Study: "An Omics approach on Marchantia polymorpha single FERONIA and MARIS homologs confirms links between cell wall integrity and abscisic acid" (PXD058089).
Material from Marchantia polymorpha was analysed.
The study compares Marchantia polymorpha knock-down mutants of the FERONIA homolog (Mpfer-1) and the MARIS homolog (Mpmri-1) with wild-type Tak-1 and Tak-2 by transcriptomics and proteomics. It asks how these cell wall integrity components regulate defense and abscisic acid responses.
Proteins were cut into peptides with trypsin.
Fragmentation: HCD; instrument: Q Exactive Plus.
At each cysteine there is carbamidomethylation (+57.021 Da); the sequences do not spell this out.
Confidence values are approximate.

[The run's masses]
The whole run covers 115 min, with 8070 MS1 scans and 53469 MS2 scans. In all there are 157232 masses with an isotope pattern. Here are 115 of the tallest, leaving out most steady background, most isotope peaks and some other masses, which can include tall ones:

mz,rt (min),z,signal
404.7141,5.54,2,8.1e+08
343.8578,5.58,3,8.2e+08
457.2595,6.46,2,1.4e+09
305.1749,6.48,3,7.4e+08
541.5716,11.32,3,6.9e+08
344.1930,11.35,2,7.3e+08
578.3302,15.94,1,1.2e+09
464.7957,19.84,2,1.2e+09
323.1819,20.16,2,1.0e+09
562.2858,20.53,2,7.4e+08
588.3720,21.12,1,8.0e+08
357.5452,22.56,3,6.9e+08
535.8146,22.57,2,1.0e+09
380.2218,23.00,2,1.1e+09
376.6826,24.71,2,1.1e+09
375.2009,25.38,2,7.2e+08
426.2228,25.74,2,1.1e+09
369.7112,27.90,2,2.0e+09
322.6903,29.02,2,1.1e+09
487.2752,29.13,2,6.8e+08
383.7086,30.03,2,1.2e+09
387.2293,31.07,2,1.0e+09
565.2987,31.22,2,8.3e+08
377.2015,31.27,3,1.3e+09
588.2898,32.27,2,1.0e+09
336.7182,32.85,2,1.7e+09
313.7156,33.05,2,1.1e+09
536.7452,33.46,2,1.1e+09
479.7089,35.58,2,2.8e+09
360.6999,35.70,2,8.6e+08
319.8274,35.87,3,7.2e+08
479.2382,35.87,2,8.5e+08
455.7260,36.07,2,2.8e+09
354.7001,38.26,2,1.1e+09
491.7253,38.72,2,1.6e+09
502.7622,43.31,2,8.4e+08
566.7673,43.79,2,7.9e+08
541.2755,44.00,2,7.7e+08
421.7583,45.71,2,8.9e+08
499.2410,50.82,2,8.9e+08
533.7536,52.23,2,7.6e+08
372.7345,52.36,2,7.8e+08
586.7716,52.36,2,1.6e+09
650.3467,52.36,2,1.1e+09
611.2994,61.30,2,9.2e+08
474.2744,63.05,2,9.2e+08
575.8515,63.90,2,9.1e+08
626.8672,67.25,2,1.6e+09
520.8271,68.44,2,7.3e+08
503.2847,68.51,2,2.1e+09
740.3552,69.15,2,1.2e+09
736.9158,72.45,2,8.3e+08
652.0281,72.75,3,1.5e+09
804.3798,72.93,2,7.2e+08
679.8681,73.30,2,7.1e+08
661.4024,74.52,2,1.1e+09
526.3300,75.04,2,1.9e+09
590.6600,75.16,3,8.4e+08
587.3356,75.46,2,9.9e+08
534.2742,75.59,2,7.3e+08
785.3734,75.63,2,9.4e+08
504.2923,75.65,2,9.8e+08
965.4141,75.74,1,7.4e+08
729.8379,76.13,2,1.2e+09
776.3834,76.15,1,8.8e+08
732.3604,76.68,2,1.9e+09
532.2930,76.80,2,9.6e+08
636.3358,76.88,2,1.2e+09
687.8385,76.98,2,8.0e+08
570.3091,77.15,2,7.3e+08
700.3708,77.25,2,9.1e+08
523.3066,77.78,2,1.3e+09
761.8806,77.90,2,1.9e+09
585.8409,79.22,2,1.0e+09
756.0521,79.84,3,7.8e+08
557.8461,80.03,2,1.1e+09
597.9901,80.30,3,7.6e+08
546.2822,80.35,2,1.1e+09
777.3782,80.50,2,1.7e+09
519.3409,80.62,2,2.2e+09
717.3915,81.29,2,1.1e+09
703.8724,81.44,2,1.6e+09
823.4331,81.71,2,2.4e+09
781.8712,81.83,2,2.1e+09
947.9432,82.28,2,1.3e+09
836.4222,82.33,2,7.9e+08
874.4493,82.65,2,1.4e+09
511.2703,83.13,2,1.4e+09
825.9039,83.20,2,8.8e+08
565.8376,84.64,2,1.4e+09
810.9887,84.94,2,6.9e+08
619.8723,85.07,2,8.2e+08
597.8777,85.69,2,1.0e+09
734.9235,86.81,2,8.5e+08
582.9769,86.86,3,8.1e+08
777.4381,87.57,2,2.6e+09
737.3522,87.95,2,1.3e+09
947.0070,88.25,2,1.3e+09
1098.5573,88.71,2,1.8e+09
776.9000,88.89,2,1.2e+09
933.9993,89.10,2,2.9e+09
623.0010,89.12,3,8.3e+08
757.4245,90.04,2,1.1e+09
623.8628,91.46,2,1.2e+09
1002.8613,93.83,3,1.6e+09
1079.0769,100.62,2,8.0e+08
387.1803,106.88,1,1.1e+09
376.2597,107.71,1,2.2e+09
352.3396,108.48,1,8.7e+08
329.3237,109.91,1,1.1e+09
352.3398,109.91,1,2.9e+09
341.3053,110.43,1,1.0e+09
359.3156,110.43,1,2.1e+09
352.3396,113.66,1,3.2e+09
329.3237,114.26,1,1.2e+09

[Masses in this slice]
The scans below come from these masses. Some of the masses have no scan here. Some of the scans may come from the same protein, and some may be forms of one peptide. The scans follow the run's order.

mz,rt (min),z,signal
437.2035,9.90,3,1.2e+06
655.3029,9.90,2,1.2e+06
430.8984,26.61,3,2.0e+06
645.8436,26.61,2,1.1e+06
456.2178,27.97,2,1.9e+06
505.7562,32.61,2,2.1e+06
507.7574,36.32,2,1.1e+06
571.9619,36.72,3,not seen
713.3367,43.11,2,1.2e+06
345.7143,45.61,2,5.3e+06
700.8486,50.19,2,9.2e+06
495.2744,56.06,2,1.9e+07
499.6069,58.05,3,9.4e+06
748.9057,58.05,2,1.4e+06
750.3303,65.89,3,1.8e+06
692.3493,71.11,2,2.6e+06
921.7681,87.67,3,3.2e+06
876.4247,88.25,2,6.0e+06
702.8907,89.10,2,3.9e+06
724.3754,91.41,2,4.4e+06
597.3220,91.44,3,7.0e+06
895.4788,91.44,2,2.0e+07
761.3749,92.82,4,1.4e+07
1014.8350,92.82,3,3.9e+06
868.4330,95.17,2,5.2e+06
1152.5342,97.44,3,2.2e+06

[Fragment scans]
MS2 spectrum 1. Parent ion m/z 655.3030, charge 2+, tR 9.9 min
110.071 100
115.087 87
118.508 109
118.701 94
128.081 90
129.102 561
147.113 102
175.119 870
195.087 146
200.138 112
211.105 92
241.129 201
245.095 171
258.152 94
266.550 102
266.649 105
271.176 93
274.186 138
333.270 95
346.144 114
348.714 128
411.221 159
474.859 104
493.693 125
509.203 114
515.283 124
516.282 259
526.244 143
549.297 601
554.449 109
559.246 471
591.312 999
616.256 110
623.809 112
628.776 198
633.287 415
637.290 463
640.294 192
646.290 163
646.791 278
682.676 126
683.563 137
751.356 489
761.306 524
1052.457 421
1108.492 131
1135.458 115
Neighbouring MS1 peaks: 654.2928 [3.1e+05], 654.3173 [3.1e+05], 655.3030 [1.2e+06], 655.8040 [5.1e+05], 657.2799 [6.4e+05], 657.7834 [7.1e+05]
Plausible peptides:
* TRGEDSDSSSLR | 90%
Fragment ions: 175.119 is y1 +R | 549.297 is y5 | 751.356 is y7 +SD | 1052.457 is y10 +GED | 559.246 is b5 | 761.306 is b7 +SD | 271.176 is y2-NH3 | 241.129 is b2-NH3 | 646.791 is p-NH3^2

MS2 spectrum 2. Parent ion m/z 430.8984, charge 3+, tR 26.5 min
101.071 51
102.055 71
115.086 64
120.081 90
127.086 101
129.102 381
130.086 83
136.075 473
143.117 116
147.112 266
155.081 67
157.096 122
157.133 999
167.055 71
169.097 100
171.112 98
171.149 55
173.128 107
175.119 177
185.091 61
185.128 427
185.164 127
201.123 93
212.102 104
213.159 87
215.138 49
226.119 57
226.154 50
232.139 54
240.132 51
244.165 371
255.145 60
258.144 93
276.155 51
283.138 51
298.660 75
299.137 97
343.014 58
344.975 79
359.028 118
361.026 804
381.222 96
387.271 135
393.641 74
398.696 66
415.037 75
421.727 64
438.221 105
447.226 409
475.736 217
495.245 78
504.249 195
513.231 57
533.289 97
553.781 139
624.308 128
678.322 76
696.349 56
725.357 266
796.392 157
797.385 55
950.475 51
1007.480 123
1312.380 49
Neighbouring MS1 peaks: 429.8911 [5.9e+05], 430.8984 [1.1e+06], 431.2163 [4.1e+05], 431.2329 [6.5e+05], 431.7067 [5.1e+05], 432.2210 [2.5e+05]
Plausible peptides:
* ALVGGPATQDHPK | 99%
Fragment ions: 147.112 is y1 +K | 244.165 is y2 +P | 381.222 is y3 +H | 624.308 is y5 +QD | 725.357 is y6 +T | 796.392 is y7 +A | 398.696 is y7^2 | 447.226 is y8^2 +P | 950.475 is y9 +G | 475.736 is y9^2 | 1007.480 is y10 +G | 504.249 is y10^2 | 553.781 is y11^2 +V | 185.128 is b2 +AL | 129.102 is y1-H2O | 130.086 is y1-NH3 | 226.154 is y2-H2O | 438.221 is y8-H2O^2 | 495.245 is y10-H2O^2 | 157.133 is a2 | 127.086 is internal-GP-CO | 155.081 is internal-GP | 157.096 is internal-VG | 169.097 is internal-PA | 185.164 is internal-LV-CO | 212.102 is internal-GGP | 213.159 is internal-LV | 226.119 is internal-GPA | 283.138 is internal-GGPA | 513.231 is internal-PATQD | 101.071 is imm(Q)

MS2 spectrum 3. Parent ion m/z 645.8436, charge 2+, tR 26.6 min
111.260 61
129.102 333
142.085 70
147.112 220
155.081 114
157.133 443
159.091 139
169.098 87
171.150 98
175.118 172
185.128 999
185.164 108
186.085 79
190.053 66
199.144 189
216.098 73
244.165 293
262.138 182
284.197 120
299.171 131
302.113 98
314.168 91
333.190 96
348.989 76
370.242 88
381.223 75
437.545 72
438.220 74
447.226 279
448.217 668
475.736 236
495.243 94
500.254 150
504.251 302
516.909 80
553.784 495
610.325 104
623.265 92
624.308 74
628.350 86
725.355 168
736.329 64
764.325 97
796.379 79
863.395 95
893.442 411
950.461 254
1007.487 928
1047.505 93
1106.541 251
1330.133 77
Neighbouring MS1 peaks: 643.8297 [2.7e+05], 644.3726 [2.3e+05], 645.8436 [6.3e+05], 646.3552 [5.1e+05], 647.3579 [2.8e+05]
Same neutral mass as scan 2, at another charge and at about the same time. Shared peaks include scan 2's y5, y6, y8^2, y9, y9^2, y10, y10^2 and y11^2.
Plausible peptides:
* ALVGGPATQDHPK | 99%
Fragment ions: 147.112 is y1 +K | 244.165 is y2 +P | 381.223 is y3 +H | 624.308 is y5 +QD | 725.355 is y6 +T | 893.442 is y8 +PA | 447.226 is y8^2 | 950.461 is y9 +G | 475.736 is y9^2 | 1007.487 is y10 +G | 504.251 is y10^2 | 1106.541 is y11 +V | 553.784 is y11^2 | 610.325 is y12^2 +L | 185.128 is b2 +AL | 284.197 is b3 +V | 1047.505 is b11 | 129.102 is y1-H2O | 438.220 is y8-H2O^2 | 495.243 is y10-H2O^2 | 157.133 is a2 | 155.081 is internal-GP | 169.098 is internal-PA

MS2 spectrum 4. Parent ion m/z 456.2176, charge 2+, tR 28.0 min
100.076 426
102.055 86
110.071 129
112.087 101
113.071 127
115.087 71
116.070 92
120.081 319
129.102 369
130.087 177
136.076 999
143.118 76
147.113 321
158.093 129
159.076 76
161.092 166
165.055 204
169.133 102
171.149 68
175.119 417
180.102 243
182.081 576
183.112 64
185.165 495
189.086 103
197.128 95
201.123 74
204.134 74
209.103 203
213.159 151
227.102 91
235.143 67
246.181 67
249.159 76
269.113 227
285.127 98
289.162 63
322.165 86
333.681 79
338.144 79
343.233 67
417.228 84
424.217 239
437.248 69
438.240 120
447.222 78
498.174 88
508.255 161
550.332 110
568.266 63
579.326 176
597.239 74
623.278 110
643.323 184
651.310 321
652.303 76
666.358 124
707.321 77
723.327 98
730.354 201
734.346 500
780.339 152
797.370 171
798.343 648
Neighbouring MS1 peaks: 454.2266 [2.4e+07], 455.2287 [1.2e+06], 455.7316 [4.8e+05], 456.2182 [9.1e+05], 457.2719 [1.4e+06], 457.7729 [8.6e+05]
Plausible peptides:
* IM[Oxidation]RPESY | 98%
Fragment ions: 182.081 is y1 +Y | 269.113 is y2 +S | 651.310 is y5 +RPE | 798.343 is y6 +M[Oxidation] | 417.228 is b3 +IM[Oxidation]R | 643.323 is b5 +PE | 322.165 is b5^2 | 730.354 is b6 +S | 734.346 is y6-CH4SO | 780.339 is y6-H2O | 197.128 is b2-CH4SO | 579.326 is b5-CH4SO | 666.358 is b6-CH4SO | 424.217 is p-CH4SO^2 | 102.055 is imm(E) | 112.087 is imm(R-NH3) | 136.076 is imm(Y)

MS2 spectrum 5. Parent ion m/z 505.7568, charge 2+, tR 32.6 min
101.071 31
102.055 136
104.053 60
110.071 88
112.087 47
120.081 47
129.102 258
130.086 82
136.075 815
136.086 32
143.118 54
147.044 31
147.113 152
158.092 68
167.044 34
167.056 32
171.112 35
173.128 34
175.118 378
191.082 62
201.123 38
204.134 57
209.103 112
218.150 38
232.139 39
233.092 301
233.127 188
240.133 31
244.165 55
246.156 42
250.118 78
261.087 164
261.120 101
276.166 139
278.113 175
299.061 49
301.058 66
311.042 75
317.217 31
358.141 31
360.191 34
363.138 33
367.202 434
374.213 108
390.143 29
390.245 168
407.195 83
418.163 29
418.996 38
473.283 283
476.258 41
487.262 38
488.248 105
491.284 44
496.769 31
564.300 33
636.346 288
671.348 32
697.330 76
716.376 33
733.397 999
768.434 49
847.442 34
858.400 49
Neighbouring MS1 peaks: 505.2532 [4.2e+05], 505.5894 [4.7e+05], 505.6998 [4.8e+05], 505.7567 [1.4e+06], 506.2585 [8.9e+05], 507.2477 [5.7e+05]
Plausible peptides:
* YNPYVQAR | 99%
Fragment ions: 175.118 is y1 +R | 246.156 is y2 +A | 374.213 is y3 +Q | 473.283 is y4 +V | 636.346 is y5 +Y | 733.397 is y6 +P | 367.202 is y6^2 | 847.442 is y7 +N | 278.113 is b2 +YN | 158.092 is y1-NH3 | 716.376 is y6-NH3 | 261.087 is b2-NH3 | 358.141 is b3-NH3 | 250.118 is a2 | 233.127 is internal-PY-CO | 261.120 is internal-PY | 360.191 is internal-PYV | 488.248 is internal-PYVQ | 101.071 is imm(Q) | 112.087 is imm(R-NH3) | 136.075 is imm(Y)

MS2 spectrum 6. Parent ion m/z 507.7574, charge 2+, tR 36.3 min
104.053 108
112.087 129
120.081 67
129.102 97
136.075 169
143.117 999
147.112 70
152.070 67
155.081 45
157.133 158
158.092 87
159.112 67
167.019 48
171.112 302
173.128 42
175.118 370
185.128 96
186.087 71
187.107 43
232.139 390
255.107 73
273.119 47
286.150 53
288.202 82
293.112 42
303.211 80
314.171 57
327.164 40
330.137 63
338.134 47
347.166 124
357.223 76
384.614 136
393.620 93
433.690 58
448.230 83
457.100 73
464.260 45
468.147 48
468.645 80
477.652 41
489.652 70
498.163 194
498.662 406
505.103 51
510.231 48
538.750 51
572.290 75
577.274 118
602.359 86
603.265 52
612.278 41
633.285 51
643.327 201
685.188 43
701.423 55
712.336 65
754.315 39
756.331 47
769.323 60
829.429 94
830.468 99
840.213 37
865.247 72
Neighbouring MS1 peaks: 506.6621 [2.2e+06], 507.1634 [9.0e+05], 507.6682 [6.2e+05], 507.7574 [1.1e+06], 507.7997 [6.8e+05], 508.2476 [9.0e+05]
Plausible peptides:
* ANSVAWNPR | 98%
Fragment ions: 175.118 is y1 +R | 572.290 is y4 +WNP | 643.327 is y5 +A | 829.429 is y7 +SV | 186.087 is b2 +AN | 273.119 is b3 +S | 255.107 is b3-H2O | 612.278 is b6-NH3 | 158.092 is a2 | 112.087 is imm(R-NH3)

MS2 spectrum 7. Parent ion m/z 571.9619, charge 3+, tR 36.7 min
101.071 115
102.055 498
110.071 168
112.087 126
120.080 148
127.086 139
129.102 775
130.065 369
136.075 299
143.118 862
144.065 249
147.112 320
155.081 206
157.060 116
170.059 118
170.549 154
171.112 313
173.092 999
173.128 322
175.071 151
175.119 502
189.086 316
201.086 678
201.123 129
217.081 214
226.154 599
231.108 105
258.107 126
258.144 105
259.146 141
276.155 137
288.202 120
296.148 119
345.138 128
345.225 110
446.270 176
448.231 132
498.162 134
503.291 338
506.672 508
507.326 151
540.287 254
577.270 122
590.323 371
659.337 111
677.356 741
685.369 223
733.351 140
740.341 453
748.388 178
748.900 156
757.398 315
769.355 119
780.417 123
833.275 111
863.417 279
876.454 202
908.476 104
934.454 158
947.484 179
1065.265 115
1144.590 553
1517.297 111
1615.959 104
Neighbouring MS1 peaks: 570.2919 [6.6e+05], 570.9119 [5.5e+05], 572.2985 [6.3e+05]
Plausible peptides:
* AEGSPKPLAGESSGTGLR | 99%
Fragment ions: 175.119 is y1 +R | 288.202 is y2 +L | 345.225 is y3 +G | 446.270 is y4 +T | 503.291 is y5 +G | 590.323 is y6 +S | 677.356 is y7 +S | 863.417 is y9 +GE | 934.454 is y10 +A | 1144.590 is y12 +PL | 685.369 is y14^2 +PK | 757.398 is y16^2 +GS | 201.086 is b2 +AE | 258.107 is b3 +G | 345.138 is b4 +S | 780.417 is b8 | 908.476 is b10 +AG | 748.388 is y16-H2O^2 | 173.092 is a2 | 507.326 is internal-PKPLA | 102.055 is imm(E) | 112.087 is imm(R-NH3)

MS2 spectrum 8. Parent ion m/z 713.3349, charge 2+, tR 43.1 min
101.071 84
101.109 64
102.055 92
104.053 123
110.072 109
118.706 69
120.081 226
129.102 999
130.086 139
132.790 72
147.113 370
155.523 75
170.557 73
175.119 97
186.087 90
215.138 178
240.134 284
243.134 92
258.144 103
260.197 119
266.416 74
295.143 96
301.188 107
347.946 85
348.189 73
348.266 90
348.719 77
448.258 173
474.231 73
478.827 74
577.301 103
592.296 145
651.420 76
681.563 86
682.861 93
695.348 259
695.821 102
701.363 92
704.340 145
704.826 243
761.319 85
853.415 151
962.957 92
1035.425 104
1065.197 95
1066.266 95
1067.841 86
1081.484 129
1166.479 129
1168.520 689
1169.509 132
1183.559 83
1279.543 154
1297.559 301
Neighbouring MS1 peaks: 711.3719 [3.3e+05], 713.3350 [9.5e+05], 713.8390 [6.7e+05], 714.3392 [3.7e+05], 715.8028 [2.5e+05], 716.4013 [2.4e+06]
Plausible peptides:
* KESGGNFEEGMLK | 99%
Fragment ions: 147.113 is y1 +K | 260.197 is y2 +L | 448.258 is y4 +GM | 577.301 is y5 +E | 853.415 is y7 +FE | 1081.484 is y10 +GGN | 1168.520 is y11 +S | 1297.559 is y12 +E | 258.144 is b2 +KE | 1035.425 is b10 | 1166.479 is b11 +M | 1279.543 is b12 +L | 129.102 is y1-H2O | 130.086 is y1-NH3 | 240.134 is b2-H2O | 101.109 is a1 | 704.340 is p-H2O^2 | 704.826 is p-NH3^2 | 102.055 is imm(E) | 104.053 is imm(M) | 120.081 is imm(F)

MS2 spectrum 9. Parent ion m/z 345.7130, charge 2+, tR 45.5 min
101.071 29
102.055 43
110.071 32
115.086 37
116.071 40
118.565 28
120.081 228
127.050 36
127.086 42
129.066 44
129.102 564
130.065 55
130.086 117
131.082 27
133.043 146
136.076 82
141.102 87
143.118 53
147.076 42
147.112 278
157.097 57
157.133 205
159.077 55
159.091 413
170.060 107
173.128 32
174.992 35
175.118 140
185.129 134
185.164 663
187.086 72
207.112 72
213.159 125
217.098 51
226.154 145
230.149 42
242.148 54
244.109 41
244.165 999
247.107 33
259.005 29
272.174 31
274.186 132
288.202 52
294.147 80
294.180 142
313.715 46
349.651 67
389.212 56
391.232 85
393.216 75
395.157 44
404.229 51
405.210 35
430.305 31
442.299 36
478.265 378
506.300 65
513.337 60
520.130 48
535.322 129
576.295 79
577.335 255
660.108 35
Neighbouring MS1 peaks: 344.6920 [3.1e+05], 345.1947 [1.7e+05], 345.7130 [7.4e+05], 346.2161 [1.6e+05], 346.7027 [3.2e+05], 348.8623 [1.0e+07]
Plausible peptides: unidentified

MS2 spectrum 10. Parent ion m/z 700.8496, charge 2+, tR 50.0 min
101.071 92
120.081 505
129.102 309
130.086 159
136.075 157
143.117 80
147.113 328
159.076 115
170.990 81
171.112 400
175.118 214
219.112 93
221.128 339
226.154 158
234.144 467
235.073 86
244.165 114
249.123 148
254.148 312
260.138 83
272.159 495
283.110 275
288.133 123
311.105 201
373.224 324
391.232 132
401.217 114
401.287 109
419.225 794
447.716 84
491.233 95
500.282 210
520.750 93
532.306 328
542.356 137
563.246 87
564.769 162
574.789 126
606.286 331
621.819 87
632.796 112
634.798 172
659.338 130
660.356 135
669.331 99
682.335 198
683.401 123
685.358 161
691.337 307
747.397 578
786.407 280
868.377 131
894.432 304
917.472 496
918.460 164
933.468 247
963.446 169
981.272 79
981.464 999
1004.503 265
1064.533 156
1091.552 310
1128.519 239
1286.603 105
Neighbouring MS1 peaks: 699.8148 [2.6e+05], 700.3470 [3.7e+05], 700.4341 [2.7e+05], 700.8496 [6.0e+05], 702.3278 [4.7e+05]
Plausible peptides:
* LGTFSM[Oxidation]SQLGQSK at M+1 | 99%
Fragment ions: 147.113 is y1 +K | 234.144 is y2 +S | 532.306 is y5 +LGQ | 660.356 is y6 +Q | 747.397 is y7 +S | 894.432 is y8 +M[Oxidation] | 447.716 is y8^2 | 491.233 is y9^2 +S | 1128.519 is y10 +F | 564.769 is y10^2 | 1286.603 is y12 +GT | 171.112 is b2 +LG | 272.159 is b3 +T | 419.225 is b4 +F | 868.377 is b8 | 981.464 is b9 +L | 129.102 is y1-H2O | 130.086 is y1-NH3 | 1064.533 is y10-CH4SO | 606.286 is y11-H2O^2 | 634.798 is y12-H2O^2 | 254.148 is b3-H2O | 401.217 is b4-H2O | 917.472 is b9-CH4SO | 963.446 is b9-H2O | 143.117 is a2 | 244.165 is a3 | 391.232 is a4 | 691.337 is p-H2O^2 | 159.076 is internal-GT | 221.128 is internal-TF-CO | 235.073 is internal-SM[Oxidation] | 249.123 is internal-TF | 101.071 is imm(Q) | 120.081 is imm(F)

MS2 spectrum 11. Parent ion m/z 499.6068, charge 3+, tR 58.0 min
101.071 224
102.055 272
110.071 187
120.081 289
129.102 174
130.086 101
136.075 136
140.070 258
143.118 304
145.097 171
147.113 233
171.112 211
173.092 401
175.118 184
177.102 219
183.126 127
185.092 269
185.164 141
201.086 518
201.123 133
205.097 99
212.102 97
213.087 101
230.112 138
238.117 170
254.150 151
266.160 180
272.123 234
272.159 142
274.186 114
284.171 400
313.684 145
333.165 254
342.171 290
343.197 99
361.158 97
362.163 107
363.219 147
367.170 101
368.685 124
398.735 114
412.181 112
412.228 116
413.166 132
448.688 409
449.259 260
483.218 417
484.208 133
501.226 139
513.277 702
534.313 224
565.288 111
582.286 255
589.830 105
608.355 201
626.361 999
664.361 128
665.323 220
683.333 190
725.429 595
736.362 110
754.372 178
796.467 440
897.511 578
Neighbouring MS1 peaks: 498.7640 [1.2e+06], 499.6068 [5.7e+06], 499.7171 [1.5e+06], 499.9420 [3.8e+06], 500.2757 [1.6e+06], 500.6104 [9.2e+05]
Plausible peptides:
* QTAEAVTAVLTQHK | 99%
Fragment ions: 147.113 is y1 +K | 284.171 is y2 +H | 412.228 is y3 +Q | 513.277 is y4 +T | 626.361 is y5 +L | 313.684 is y5^2 | 725.429 is y6 +V | 363.219 is y6^2 | 796.467 is y7 +A | 398.735 is y7^2 | 897.511 is y8 +T | 449.259 is y8^2 | 534.313 is y10^2 +AV | 230.112 is b2 +QT | 501.226 is b5 +AEA | 129.102 is y1-H2O | 130.086 is y1-NH3 | 266.160 is y2-H2O | 608.355 is y5-H2O | 589.830 is y11-H2O^2 | 212.102 is b2-H2O | 213.087 is b2-NH3 | 412.181 is b4-H2O | 413.166 is b4-NH3 | 483.218 is b5-H2O | 484.208 is b5-NH3 | 582.286 is b6-H2O | 683.333 is b7-H2O | 754.372 is b8-H2O | 101.071 is a1 | 143.118 is internal-AV-CO | 145.097 is internal-TA-CO | 171.112 is internal-AV | 173.092 is internal-TA | 201.086 is internal-AE | 201.123 is internal-VT | 254.150 is internal-AVT-H2O | 272.123 is internal-AEA | 272.159 is internal-AVT | 343.197 is internal-LTQ | 367.170 is internal-TQH | 102.055 is imm(E) | 110.071 is imm(H)

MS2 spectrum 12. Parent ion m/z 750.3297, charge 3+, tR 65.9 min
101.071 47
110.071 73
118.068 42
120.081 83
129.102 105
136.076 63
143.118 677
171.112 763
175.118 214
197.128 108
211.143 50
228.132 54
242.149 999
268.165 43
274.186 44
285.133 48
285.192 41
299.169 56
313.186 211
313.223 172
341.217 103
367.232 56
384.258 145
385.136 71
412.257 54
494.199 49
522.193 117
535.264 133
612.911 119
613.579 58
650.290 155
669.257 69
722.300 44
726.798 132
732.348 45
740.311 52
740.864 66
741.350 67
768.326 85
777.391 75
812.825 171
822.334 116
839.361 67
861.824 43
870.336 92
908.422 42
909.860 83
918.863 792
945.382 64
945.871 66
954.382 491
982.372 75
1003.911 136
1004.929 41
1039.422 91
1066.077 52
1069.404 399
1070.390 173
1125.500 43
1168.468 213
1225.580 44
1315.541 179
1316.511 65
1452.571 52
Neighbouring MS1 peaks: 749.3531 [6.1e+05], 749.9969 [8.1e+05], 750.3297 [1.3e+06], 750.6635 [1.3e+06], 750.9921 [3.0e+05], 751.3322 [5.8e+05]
Plausible peptides:
* GLAVAPDGDHFVSCGDDCTVR at M+1 | 99%
Fragment ions: 175.118 is y1 +R | 274.186 is y2 +V | 535.264 is y4 +CT | 650.290 is y5 +D | 822.334 is y7 +GD | 982.372 is y8 +C | 1069.404 is y9 +S | 1168.468 is y10 +V | 1315.541 is y11 +F | 726.798 is y12^2 +H | 812.825 is y14^2 +GD | 870.336 is y15^2 +D | 918.863 is y16^2 +P | 954.382 is y17^2 +A | 1003.911 is y18^2 +V | 171.112 is b2 +GL | 242.149 is b3 +A | 341.217 is b4 +V | 412.257 is b5 +A | 861.824 is y15-NH3^2 | 909.860 is y16-H2O^2 | 945.382 is y17-H2O^2 | 945.871 is y17-NH3^2 | 143.118 is a2 | 313.223 is a4 | 384.258 is a5 | 268.165 is internal-VAP | 285.133 is internal-HF | 385.136 is internal-PDGD | 522.193 is internal-PDGDH | 669.257 is internal-PDGDHF | 110.071 is imm(H) | 120.081 is imm(F)

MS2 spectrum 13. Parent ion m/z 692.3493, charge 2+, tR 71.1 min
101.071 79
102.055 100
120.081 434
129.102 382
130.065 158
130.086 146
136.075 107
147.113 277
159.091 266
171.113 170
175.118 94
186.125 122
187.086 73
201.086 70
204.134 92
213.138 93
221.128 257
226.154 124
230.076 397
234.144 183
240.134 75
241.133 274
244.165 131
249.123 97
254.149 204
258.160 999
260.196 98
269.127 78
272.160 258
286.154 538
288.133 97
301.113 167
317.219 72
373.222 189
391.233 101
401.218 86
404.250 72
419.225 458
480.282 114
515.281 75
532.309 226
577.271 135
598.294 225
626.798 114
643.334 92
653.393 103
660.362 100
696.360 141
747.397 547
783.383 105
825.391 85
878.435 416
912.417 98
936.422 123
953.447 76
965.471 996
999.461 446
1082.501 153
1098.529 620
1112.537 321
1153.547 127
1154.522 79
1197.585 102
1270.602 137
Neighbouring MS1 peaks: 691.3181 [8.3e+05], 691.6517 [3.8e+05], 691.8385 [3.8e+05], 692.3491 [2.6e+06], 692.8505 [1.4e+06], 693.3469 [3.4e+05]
Plausible peptides:
* LGTFSMSQLGQSK | 99%
Fragment ions: 147.113 is y1 +K | 234.144 is y2 +S | 532.309 is y5 +LGQ | 660.362 is y6 +Q | 747.397 is y7 +S | 878.435 is y8 +M | 1112.537 is y10 +FS | 1270.602 is y12 +GT | 171.113 is b2 +LG | 272.160 is b3 +T | 419.225 is b4 +F | 965.471 is b9 | 129.102 is y1-H2O | 130.086 is y1-NH3 | 515.281 is y5-NH3 | 643.334 is y6-NH3 | 598.294 is y11-H2O^2 | 626.798 is y12-H2O^2 | 254.149 is b3-H2O | 401.218 is b4-H2O | 244.165 is a3 | 391.233 is a4 | 221.128 is internal-TF-CO | 249.123 is internal-TF | 101.071 is imm(Q) | 120.081 is imm(F)
Probable co-eluting peptide: WVVSESSEYLGK (2+, m/z 692.34): 204.134 is y2 | 286.154 is b2 | 317.219 is y3 | 480.282 is y4 | 783.383 is y7 | 999.461 is y9 | 1098.529 is y10

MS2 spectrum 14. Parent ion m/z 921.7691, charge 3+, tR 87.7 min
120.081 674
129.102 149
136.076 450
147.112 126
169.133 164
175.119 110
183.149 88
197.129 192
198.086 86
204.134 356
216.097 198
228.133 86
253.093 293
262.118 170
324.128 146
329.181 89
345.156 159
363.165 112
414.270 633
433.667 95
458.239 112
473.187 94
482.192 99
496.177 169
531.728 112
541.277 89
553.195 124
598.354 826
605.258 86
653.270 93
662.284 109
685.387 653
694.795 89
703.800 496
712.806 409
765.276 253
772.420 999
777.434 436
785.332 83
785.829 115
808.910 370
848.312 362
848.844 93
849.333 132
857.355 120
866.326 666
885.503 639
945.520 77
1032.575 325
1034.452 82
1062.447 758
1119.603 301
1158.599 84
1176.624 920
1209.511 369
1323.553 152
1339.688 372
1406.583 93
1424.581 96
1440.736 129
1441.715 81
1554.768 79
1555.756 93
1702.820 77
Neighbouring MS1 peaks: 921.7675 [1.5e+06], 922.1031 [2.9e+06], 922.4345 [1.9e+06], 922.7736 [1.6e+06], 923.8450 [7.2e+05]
Plausible peptides:
* DHAGDGPDTPVFNTYGSFLSSPSPLGK | 99%
Fragment ions: 147.112 is y1 +K | 204.134 is y2 +G | 414.270 is y4 +PL | 598.354 is y6 +PS | 685.387 is y7 +S | 772.420 is y8 +S | 885.503 is y9 +L | 1032.575 is y10 +F | 1119.603 is y11 +S | 1176.624 is y12 +G | 1339.688 is y13 +Y | 1440.736 is y14 +T | 1554.768 is y15 +N | 253.093 is b2 +DH | 324.128 is b3 +A | 496.177 is b5 +GD | 553.195 is b6 +G | 765.276 is b8 +PD | 866.326 is b9 +T | 433.667 is b9^2 | 482.192 is b10^2 +P | 1062.447 is b11 +V | 531.728 is b11^2 | 1209.511 is b12 +F | 605.258 is b12^2 | 1323.553 is b13 +N | 662.284 is b13^2 | 712.806 is b14^2 +T | 129.102 is y1-H2O | 1158.599 is y12-H2O | 848.312 is b9-H2O | 473.187 is b10-H2O^2 | 653.270 is b13-H2O^2 | 1406.583 is b14-H2O | 703.800 is b14-H2O^2 | 785.332 is b15-H2O^2 | 785.829 is b15-NH3^2 | 857.355 is b17-H2O^2 | 1034.452 is a11 | 169.133 is internal-PV-CO | 197.129 is internal-PV | 198.086 is internal-NT-H2O | 216.097 is internal-NT | 262.118 is internal-FN | 345.156 is internal-FNT-H2O | 363.165 is internal-FNT | 458.239 is internal-PVFN | 120.081 is imm(F) | 136.076 is imm(Y)

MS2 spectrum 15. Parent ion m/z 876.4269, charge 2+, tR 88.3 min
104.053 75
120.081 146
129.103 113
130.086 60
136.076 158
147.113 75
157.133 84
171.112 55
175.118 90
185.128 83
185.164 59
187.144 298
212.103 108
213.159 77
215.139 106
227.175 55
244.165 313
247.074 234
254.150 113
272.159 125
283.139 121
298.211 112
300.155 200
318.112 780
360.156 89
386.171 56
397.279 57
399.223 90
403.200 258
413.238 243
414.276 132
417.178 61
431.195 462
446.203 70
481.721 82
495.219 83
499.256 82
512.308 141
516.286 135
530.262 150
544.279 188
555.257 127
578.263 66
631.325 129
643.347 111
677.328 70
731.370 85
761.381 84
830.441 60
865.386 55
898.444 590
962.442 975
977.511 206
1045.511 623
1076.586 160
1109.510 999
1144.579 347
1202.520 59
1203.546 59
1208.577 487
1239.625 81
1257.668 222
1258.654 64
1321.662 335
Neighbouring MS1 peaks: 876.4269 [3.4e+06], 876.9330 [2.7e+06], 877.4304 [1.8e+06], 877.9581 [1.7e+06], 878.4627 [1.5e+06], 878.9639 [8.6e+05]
Plausible peptides:
* MDAILVFPSM[Oxidation]PEVMR | 98%
Fragment ions: 175.118 is y1 +R | 631.325 is y5 | 865.386 is y7 +SM[Oxidation] | 962.442 is y8 +P | 481.721 is y8^2 | 1109.510 is y9 +F | 555.257 is y9^2 | 1208.577 is y10 +V | 1321.662 is y11 +L | 247.074 is b2 +MD | 318.112 is b3 +A | 431.195 is b4 +I | 544.279 is b5 +L | 643.347 is b6 +V | 898.444 is y8-CH4SO | 1045.511 is y9-CH4SO | 1144.579 is y10-CH4SO | 1257.668 is y11-CH4SO | 403.200 is a4 | 516.286 is a5 | 157.133 is internal-AI-CO | 185.128 is internal-AI | 185.164 is internal-LV-CO | 213.159 is internal-LV | 227.175 is internal-IL | 298.211 is internal-AIL | 300.155 is internal-DAI | 360.156 is internal-EVM | 397.279 is internal-AILV | 413.238 is internal-DAIL | 104.053 is imm(M) | 120.081 is imm(F)

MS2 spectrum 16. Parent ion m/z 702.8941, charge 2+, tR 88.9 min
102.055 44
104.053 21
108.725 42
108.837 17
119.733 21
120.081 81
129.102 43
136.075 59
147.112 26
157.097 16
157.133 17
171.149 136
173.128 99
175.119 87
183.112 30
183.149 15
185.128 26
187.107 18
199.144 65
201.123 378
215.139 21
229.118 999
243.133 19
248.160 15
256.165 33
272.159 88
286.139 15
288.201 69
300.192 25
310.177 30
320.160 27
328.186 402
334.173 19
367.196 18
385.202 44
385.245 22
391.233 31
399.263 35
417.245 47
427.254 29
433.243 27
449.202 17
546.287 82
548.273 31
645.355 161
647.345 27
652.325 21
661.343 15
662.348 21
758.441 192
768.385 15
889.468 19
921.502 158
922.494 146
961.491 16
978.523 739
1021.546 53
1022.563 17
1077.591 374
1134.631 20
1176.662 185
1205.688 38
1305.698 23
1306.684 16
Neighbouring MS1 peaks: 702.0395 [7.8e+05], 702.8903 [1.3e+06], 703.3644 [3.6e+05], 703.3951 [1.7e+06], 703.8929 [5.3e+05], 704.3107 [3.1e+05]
Plausible peptides:
* VEVVGYLVEELR | 90%
Fragment ions: 175.119 is y1 +R | 288.201 is y2 +L | 417.245 is y3 +E | 546.287 is y4 +E | 645.355 is y5 +V | 758.441 is y6 +L | 921.502 is y7 +Y | 978.523 is y8 +G | 1077.591 is y9 +V | 1176.662 is y10 +V | 1305.698 is y11 +E | 229.118 is b2 +VE | 328.186 is b3 +V | 427.254 is b4 +V | 647.345 is b6 +GY | 961.491 is y8-NH3 | 310.177 is b3-H2O | 201.123 is a2 | 300.192 is a3 | 129.102 is internal-VG-CO | 157.097 is internal-VG | 171.149 is internal-VV-CO | 199.144 is internal-VV | 215.139 is internal-EL-CO | 243.133 is internal-EL | 256.165 is internal-VVG | 320.160 is internal-VGY | 334.173 is internal-GYL | 433.243 is internal-VGYL | 102.055 is imm(E) | 136.075 is imm(Y)

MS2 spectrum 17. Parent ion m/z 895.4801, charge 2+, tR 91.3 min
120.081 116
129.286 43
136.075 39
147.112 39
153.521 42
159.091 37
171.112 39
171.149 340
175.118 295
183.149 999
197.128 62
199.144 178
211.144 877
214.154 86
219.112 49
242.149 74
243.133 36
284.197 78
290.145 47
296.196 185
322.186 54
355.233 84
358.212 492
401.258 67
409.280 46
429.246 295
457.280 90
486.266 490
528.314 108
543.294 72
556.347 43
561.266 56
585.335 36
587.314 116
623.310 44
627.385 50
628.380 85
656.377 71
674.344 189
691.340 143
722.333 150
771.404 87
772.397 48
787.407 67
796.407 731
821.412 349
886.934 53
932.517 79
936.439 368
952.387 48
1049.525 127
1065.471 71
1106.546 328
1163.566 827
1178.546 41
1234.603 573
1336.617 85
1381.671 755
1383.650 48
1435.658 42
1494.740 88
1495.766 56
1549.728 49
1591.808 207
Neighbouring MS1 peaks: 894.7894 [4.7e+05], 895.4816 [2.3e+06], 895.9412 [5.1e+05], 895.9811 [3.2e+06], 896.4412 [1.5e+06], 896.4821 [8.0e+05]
Plausible peptides:
* VVPIFAGGLDFSTPVDR | 99%
Fragment ions: 175.118 is y1 +R | 290.145 is y2 +D | 486.266 is y4 +PV | 587.314 is y5 +T | 674.344 is y6 +S | 821.412 is y7 +F | 936.439 is y8 +D | 1049.525 is y9 +L | 1106.546 is y10 +G | 1163.566 is y11 +G | 1234.603 is y12 +A | 1381.671 is y13 +F | 691.340 is y13^2 | 1591.808 is y15 +PI | 796.407 is y15^2 | 199.144 is b2 +VV | 296.196 is b3 +P | 409.280 is b4 +I | 556.347 is b5 +F | 627.385 is b6 +A | 787.407 is y15-H2O^2 | 171.149 is a2 | 171.112 is internal-GL | 183.149 is internal-PI-CO | 197.128 is internal-VP | 211.144 is internal-PI | 219.112 is internal-FA | 358.212 is internal-PIF | 429.246 is internal-PIFA | 457.280 is internal-VPIF | 543.294 is internal-PIFAGG | 120.081 is imm(F)

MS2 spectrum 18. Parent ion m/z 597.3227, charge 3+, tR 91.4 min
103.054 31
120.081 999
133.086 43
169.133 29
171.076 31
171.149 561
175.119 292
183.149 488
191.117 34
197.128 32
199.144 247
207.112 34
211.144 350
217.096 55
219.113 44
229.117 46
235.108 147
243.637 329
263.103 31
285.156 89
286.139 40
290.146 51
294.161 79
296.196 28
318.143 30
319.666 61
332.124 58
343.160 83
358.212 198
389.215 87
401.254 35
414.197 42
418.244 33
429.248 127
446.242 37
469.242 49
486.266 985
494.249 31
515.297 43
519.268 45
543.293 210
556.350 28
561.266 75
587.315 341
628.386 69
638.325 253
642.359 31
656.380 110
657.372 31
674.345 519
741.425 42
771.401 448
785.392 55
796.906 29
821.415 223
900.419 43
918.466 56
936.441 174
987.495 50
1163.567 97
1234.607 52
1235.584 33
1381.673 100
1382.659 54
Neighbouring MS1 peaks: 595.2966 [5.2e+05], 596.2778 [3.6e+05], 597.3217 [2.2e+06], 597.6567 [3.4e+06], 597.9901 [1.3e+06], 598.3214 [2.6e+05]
Same neutral mass as scan 17, at another charge and at about the same time. Recurring here: scan 17's y4, y5, y6, y7, y8, y11, y12 and y13.
Plausible peptides:
* VVPIFAGGLDFSTPVDR | 99%
Fragment ions: 175.119 is y1 +R | 290.146 is y2 +D | 389.215 is y3 +V | 486.266 is y4 +P | 243.637 is y4^2 | 587.315 is y5 +T | 294.161 is y5^2 | 674.345 is y6 +S | 821.415 is y7 +F | 936.441 is y8 +D | 1163.567 is y11 +GGL | 1234.607 is y12 +A | 1381.673 is y13 +F | 199.144 is b2 +VV | 296.196 is b3 +P | 556.350 is b5 +IF | 741.425 is b8 +AGG | 469.242 is y4-NH3 | 285.156 is y5-H2O^2 | 171.149 is a2 | 169.133 is internal-VP-CO | 183.149 is internal-PI-CO | 191.117 is internal-FA-CO | 197.128 is internal-VP | 207.112 is internal-FS-CO | 211.144 is internal-PI | 217.096 is internal-FS-H2O | 219.113 is internal-FA | 229.117 is internal-LD | 235.108 is internal-FS | 263.103 is internal-DF | 286.139 is internal-GLD | 343.160 is internal-GGLD | 358.212 is internal-PIF | 429.248 is internal-PIFA | 543.293 is internal-PIFAGG | 120.081 is imm(F)

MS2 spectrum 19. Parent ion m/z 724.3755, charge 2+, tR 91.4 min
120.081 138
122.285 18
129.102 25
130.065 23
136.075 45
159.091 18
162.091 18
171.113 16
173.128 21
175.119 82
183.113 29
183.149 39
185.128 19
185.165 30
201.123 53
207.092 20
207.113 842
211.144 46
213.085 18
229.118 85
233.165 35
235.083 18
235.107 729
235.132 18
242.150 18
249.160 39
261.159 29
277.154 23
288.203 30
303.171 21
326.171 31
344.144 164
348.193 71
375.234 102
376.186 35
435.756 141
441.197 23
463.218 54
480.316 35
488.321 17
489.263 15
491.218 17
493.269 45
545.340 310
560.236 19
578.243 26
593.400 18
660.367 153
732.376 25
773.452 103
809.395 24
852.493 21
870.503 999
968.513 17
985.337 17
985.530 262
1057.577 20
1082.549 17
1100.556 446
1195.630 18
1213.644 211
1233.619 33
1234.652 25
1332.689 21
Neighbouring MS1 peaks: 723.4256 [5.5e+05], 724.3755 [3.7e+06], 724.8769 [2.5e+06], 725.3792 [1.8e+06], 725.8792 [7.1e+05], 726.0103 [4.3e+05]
Plausible peptides:
* SFLDDPLDGLSIR | 99%
Fragment ions: 175.119 is y1 +R | 288.203 is y2 +I | 375.234 is y3 +S | 488.321 is y4 +L | 545.340 is y5 +G | 660.367 is y6 +D | 773.452 is y7 +L | 870.503 is y8 +P | 435.756 is y8^2 | 985.530 is y9 +D | 493.269 is y9^2 | 1100.556 is y10 +D | 1213.644 is y11 +L | 235.107 is b2 +SF | 348.193 is b3 +L | 463.218 is b4 +D | 578.243 is b5 +D | 852.493 is y8-H2O | 1082.549 is y10-H2O | 1195.630 is y11-H2O | 560.236 is b5-H2O | 207.113 is a2 | 171.113 is internal-GL | 173.128 is internal-LS-CO | 183.113 is internal-LS-H2O | 183.149 is internal-PL-CO | 201.123 is internal-LS | 211.144 is internal-PL | 213.085 is internal-DP | 229.118 is internal-LD | 233.165 is internal-FL-CO | 261.159 is internal-FL | 326.171 is internal-DPL | 344.144 is internal-LDD | 376.186 is internal-FLD | 441.197 is internal-LDDP | 120.081 is imm(F)

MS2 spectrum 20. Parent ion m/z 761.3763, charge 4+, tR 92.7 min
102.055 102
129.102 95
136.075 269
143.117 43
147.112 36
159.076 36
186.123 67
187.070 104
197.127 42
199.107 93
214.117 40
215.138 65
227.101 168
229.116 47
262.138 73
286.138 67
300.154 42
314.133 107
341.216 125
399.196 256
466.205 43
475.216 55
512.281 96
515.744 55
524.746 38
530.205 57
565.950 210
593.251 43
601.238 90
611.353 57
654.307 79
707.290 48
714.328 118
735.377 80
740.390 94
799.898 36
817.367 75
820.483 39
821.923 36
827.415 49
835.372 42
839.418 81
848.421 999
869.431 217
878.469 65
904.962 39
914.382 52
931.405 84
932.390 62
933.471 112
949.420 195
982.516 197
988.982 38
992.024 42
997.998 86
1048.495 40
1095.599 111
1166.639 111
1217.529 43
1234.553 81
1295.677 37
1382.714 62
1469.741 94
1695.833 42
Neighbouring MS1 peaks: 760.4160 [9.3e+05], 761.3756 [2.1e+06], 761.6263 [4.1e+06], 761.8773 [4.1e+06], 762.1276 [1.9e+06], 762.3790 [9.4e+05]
Plausible peptides:
* ELKEDGYNVEGLPESSEALIEEVIHDK | 99%
Fragment ions: 147.112 is y1 +K | 262.138 is y2 +D | 399.196 is y3 +H | 512.281 is y4 +I | 611.353 is y5 +V | 740.390 is y6 +E | 869.431 is y7 +E | 982.516 is y8 +I | 1095.599 is y9 +L | 1166.639 is y10 +A | 1295.677 is y11 +E | 1382.714 is y12 +S | 1469.741 is y13 +S | 735.377 is y13^2 | 799.898 is y14^2 +E | 1695.833 is y15 +P | 848.421 is y15^2 | 565.950 is y15^3 | 904.962 is y16^2 +L | 933.471 is y17^2 +G | 997.998 is y18^2 +E | 835.372 is b7 | 949.420 is b8 +N | 475.216 is b8^2 | 1048.495 is b9 +V | 524.746 is b9^2 | 1234.553 is b11 +EG | 129.102 is y1-H2O | 839.418 is y15-H2O^2 | 988.982 is y18-H2O^2 | 654.307 is b6-H2O | 817.367 is b7-H2O | 931.405 is b8-H2O | 932.390 is b8-NH3 | 466.205 is b8-H2O^2 | 515.744 is b9-H2O^2 | 1217.529 is b11-NH3 | 714.328 is b13-NH3^2 | 102.055 is a1 | 215.138 is a2 | 159.076 is internal-EG-CO | 186.123 is internal-NV-CO | 187.070 is internal-EG | 199.107 is internal-PE-CO | 214.117 is internal-NV | 227.101 is internal-PE | 229.116 is internal-VE | 286.138 is internal-VEG | 300.154 is internal-EGL | 314.133 is internal-PES | 530.205 is internal-PESSE | 136.075 is imm(Y)

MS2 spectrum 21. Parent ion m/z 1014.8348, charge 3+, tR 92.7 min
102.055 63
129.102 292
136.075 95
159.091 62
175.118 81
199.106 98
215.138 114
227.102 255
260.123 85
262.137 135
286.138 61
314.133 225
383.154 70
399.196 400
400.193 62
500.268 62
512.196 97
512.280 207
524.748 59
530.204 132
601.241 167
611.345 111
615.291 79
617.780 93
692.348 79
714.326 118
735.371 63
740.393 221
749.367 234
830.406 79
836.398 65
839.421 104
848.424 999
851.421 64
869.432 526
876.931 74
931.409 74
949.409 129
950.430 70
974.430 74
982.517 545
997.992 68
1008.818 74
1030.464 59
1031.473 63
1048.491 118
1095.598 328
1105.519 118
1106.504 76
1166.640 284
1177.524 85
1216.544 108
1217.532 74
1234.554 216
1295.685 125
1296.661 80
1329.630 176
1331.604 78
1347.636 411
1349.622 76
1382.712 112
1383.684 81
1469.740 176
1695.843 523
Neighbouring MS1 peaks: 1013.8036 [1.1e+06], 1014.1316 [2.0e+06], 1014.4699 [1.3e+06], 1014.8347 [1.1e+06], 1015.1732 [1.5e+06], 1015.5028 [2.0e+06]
Same neutral mass as scan 20, at another charge and at about the same time. Shared peaks include that scan's y10, y11, y12, y13, y13^2, y15, y15^2 and y18^2.
Plausible peptides:
* ELKEDGYNVEGLPESSEALIEEVIHDK | 99%
Fragment ions: 262.137 is y2 +DK | 399.196 is y3 +H | 512.280 is y4 +I | 611.345 is y5 +V | 740.393 is y6 +E | 869.432 is y7 +E | 982.517 is y8 +I | 1095.598 is y9 +L | 1166.640 is y10 +A | 1295.685 is y11 +E | 1382.712 is y12 +S | 1469.740 is y13 +S | 735.371 is y13^2 | 1695.843 is y15 +PE | 848.424 is y15^2 | 997.992 is y18^2 +EGL | 500.268 is b4 | 615.291 is b5 +D | 949.409 is b8 +GYN | 1048.491 is b9 +V | 524.748 is b9^2 | 1177.524 is b10 +E | 1234.554 is b11 +G | 617.780 is b11^2 | 1347.636 is b12 +L | 974.430 is b18^2 | 129.102 is y1-H2O | 851.421 is y7-H2O | 839.421 is y15-H2O^2 | 931.409 is b8-H2O | 1031.473 is b9-NH3 | 1216.544 is b11-H2O | 1217.532 is b11-NH3 | 1329.630 is b12-H2O | 714.326 is b13-NH3^2 | 102.055 is a1 | 215.138 is a2 | 1008.818 is p-H2O^3 | 199.106 is internal-PE-CO | 227.102 is internal-PE | 286.138 is internal-VEG | 314.133 is internal-PES | 530.204 is internal-PESSE | 601.241 is internal-PESSEA | 136.075 is imm(Y)

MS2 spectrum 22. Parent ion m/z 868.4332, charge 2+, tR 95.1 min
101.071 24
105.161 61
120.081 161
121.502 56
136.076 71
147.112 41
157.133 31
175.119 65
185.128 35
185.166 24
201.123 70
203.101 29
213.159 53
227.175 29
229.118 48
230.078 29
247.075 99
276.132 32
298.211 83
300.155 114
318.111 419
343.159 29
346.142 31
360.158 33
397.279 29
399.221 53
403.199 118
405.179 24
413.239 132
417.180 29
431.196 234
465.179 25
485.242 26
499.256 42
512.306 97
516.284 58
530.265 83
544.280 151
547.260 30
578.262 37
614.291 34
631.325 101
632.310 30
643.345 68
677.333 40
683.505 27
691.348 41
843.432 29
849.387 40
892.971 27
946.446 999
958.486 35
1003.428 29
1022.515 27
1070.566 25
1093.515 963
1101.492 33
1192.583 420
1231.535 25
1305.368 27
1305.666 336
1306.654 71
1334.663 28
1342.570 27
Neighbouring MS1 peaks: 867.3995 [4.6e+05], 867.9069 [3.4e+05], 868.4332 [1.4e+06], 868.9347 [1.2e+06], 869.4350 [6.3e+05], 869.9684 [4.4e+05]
Relative to scan 15, this peptide measures about 15.99 Da lighter. Shared peaks include that scan's b2, b3, b4, b5, b6, y1 and y5. Shifted by that mass, divided by the ion's charge: scan 15's y7 to 849.387, y8 to 946.446, y9 to 1093.515, y9^2 to 547.260, y10 to 1192.583.
Plausible peptides:
* MDAILVFPSMPEVMR | 99%
Fragment ions: 175.119 is y1 +R | 631.325 is y5 | 849.387 is y7 +SM | 946.446 is y8 +P | 1093.515 is y9 +F | 547.260 is y9^2 | 1192.583 is y10 +V | 1305.666 is y11 +L | 247.075 is b2 +MD | 318.111 is b3 +A | 431.196 is b4 +I | 544.280 is b5 +L | 643.345 is b6 +V | 614.291 is y5-NH3 | 403.199 is a4 | 516.284 is a5 | 157.133 is internal-AI-CO | 185.128 is internal-AI | 185.166 is internal-LV-CO | 201.123 is internal-EV-CO | 213.159 is internal-LV | 227.175 is internal-IL | 229.118 is internal-EV | 298.211 is internal-AIL | 300.155 is internal-DAI | 360.158 is internal-EVM | 397.279 is internal-AILV | 413.239 is internal-DAIL | 120.081 is imm(F)

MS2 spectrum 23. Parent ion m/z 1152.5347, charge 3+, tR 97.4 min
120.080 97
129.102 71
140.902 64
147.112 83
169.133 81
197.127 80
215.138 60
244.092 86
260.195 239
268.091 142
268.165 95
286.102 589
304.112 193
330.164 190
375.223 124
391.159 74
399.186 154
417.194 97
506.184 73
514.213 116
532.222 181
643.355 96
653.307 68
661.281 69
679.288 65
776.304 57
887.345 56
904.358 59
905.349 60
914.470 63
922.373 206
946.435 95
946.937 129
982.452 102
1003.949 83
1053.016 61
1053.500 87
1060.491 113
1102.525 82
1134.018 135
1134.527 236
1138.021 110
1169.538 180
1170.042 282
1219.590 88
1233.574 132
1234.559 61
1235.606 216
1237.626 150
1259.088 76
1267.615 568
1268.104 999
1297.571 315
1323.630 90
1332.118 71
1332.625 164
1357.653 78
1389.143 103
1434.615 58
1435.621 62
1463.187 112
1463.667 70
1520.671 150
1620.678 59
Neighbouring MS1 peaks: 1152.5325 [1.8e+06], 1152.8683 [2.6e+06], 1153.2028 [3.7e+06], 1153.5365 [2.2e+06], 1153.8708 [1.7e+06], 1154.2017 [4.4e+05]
Plausible peptides:
* DSTLDFNEPVAFLDTGIWHPM[Oxidation]APTMYDDIK | 98%
Fragment ions: 147.112 is y1 +K | 260.195 is y2 +I | 375.223 is y3 +D | 653.307 is y5 +YD | 982.452 is y8 +PTM | 1053.500 is y9 +A | 1297.571 is y11 +PM[Oxidation] | 1434.615 is y12 +H | 946.435 is y16^2 | 1003.949 is y17^2 +D | 1060.491 is y18^2 +L | 1134.018 is y19^2 +F | 1169.538 is y20^2 +A | 1267.615 is y22^2 +PV | 1332.118 is y23^2 +E | 1389.143 is y24^2 +N | 304.112 is b3 +DST | 417.194 is b4 +L | 532.222 is b5 +D | 679.288 is b6 +F | 922.373 is b8 +NE | 129.102 is y1-H2O | 1233.574 is y11-CH4SO | 1235.606 is y22-CH4SO^2 | 1259.088 is y22-NH3^2 | 286.102 is b3-H2O | 399.186 is b4-H2O | 514.213 is b5-H2O | 661.281 is b6-H2O | 776.304 is b7-NH3 | 904.358 is b8-H2O | 905.349 is b8-NH3 | 169.133 is internal-PV-CO | 197.127 is internal-PV | 215.138 is internal-TL | 244.092 is internal-NE | 268.165 is internal-PVA | 330.164 is internal-TLD | 391.159 is internal-FNE | 506.184 is internal-DFNE | 120.080 is imm(F) | 946.937 is y16^2 isotope | 1134.527 is y19^2 isotope | 1170.042 is y20^2 isotope | 1332.625 is y23^2 isotope | 1435.621 is y12 isotope

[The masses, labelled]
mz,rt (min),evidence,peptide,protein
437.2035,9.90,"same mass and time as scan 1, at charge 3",TRGEDSDSSSLR,SET domain-containing protein (A0A176VY23)
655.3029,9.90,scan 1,TRGEDSDSSSLR,SET domain-containing protein (A0A176VY23)
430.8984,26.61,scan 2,ALVGGPATQDHPK,magnesium chelatase (A0A176VWT1)
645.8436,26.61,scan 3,ALVGGPATQDHPK,magnesium chelatase (A0A176VWT1)
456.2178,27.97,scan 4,IM[Oxidation]RPESY,Uncharacterized protein (A0A176VDL0)
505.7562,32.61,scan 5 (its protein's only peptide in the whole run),YNPYVQAR,Elongator complex protein 3 (A0A176W4J5) (rests on one peptide)
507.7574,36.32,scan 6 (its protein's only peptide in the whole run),ANSVAWNPR,DDB1- and CUL4-associated factor 13 (A0A176VJ80) (rests on one peptide)
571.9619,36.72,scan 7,AEGSPKPLAGESSGTGLR,SET domain-containing protein (A0A176VY23)
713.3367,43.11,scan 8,KESGGNFEEGMLK,magnesium chelatase (A0A176VWT1)
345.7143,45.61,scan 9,not assigned,-
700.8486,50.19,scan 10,LGTFSM[Oxidation]SQLGQSK at M+1,magnesium chelatase (A0A176VWT1)
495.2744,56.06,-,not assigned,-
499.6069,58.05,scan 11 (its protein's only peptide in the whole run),QTAEAVTAVLTQHK,Histidine phosphatase family protein (A0AAF6BA25) (rests on one peptide)
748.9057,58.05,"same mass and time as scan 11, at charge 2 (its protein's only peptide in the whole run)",QTAEAVTAVLTQHK,Histidine phosphatase family protein (A0AAF6BA25) (rests on one peptide)
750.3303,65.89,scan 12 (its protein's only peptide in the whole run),GLAVAPDGDHFVSCGDDCTVR at M+1,DDB1- and CUL4-associated factor 13 (A0A176VJ80) (rests on one peptide)
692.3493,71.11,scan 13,LGTFSMSQLGQSK,magnesium chelatase (A0A176VWT1)
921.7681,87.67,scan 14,DHAGDGPDTPVFNTYGSFLSSPSPLGK,SET domain-containing protein (A0A176VY23)
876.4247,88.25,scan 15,MDAILVFPSM[Oxidation]PEVMR,magnesium chelatase (A0A176VWT1)
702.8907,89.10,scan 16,VEVVGYLVEELR,magnesium chelatase (A0A176VWT1)
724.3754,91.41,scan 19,SFLDDPLDGLSIR,SET domain-containing protein (A0A176VY23)
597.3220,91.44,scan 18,VVPIFAGGLDFSTPVDR,magnesium chelatase (A0A176VWT1)
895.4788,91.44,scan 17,VVPIFAGGLDFSTPVDR,magnesium chelatase (A0A176VWT1)
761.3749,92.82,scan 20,ELKEDGYNVEGLPESSEALIEEVIHDK,magnesium chelatase (A0A176VWT1)
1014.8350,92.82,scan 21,ELKEDGYNVEGLPESSEALIEEVIHDK,magnesium chelatase (A0A176VWT1)
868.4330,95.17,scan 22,MDAILVFPSMPEVMR,magnesium chelatase (A0A176VWT1)
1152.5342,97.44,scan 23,DSTLDFNEPVAFLDTGIWHPM[Oxidation]APTMYDDIK,magnesium chelatase (A0A176VWT1)

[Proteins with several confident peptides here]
- Scans 1, 7, 14 and 19: 4 peptides of SET domain-containing protein (AXG93_4368s1690, A0A176VY23). These scans cover residues 261-287, 301-313, 393-410 and 530-541 of its 1484 residues.
- Scans 2, 3, 8, 10, 13, 15, 16, 17, 18, 20, 21, 22 and 23: 8 peptides of magnesium chelatase (AXG93_2210s1010, A0A176VWT1). These scans cover residues 306-317, 360-374, 378-390, 402-414, 469-498, 553-569, 591-603 and 731-757 of its 1579 residues.
- Scans 6 and 12: 2 peptides of DDB1- and CUL4-associated factor 13 (AXG93_3256s1770, A0A176VJ80). These scans cover residues 114-134 and 246-254 of its 450 residues.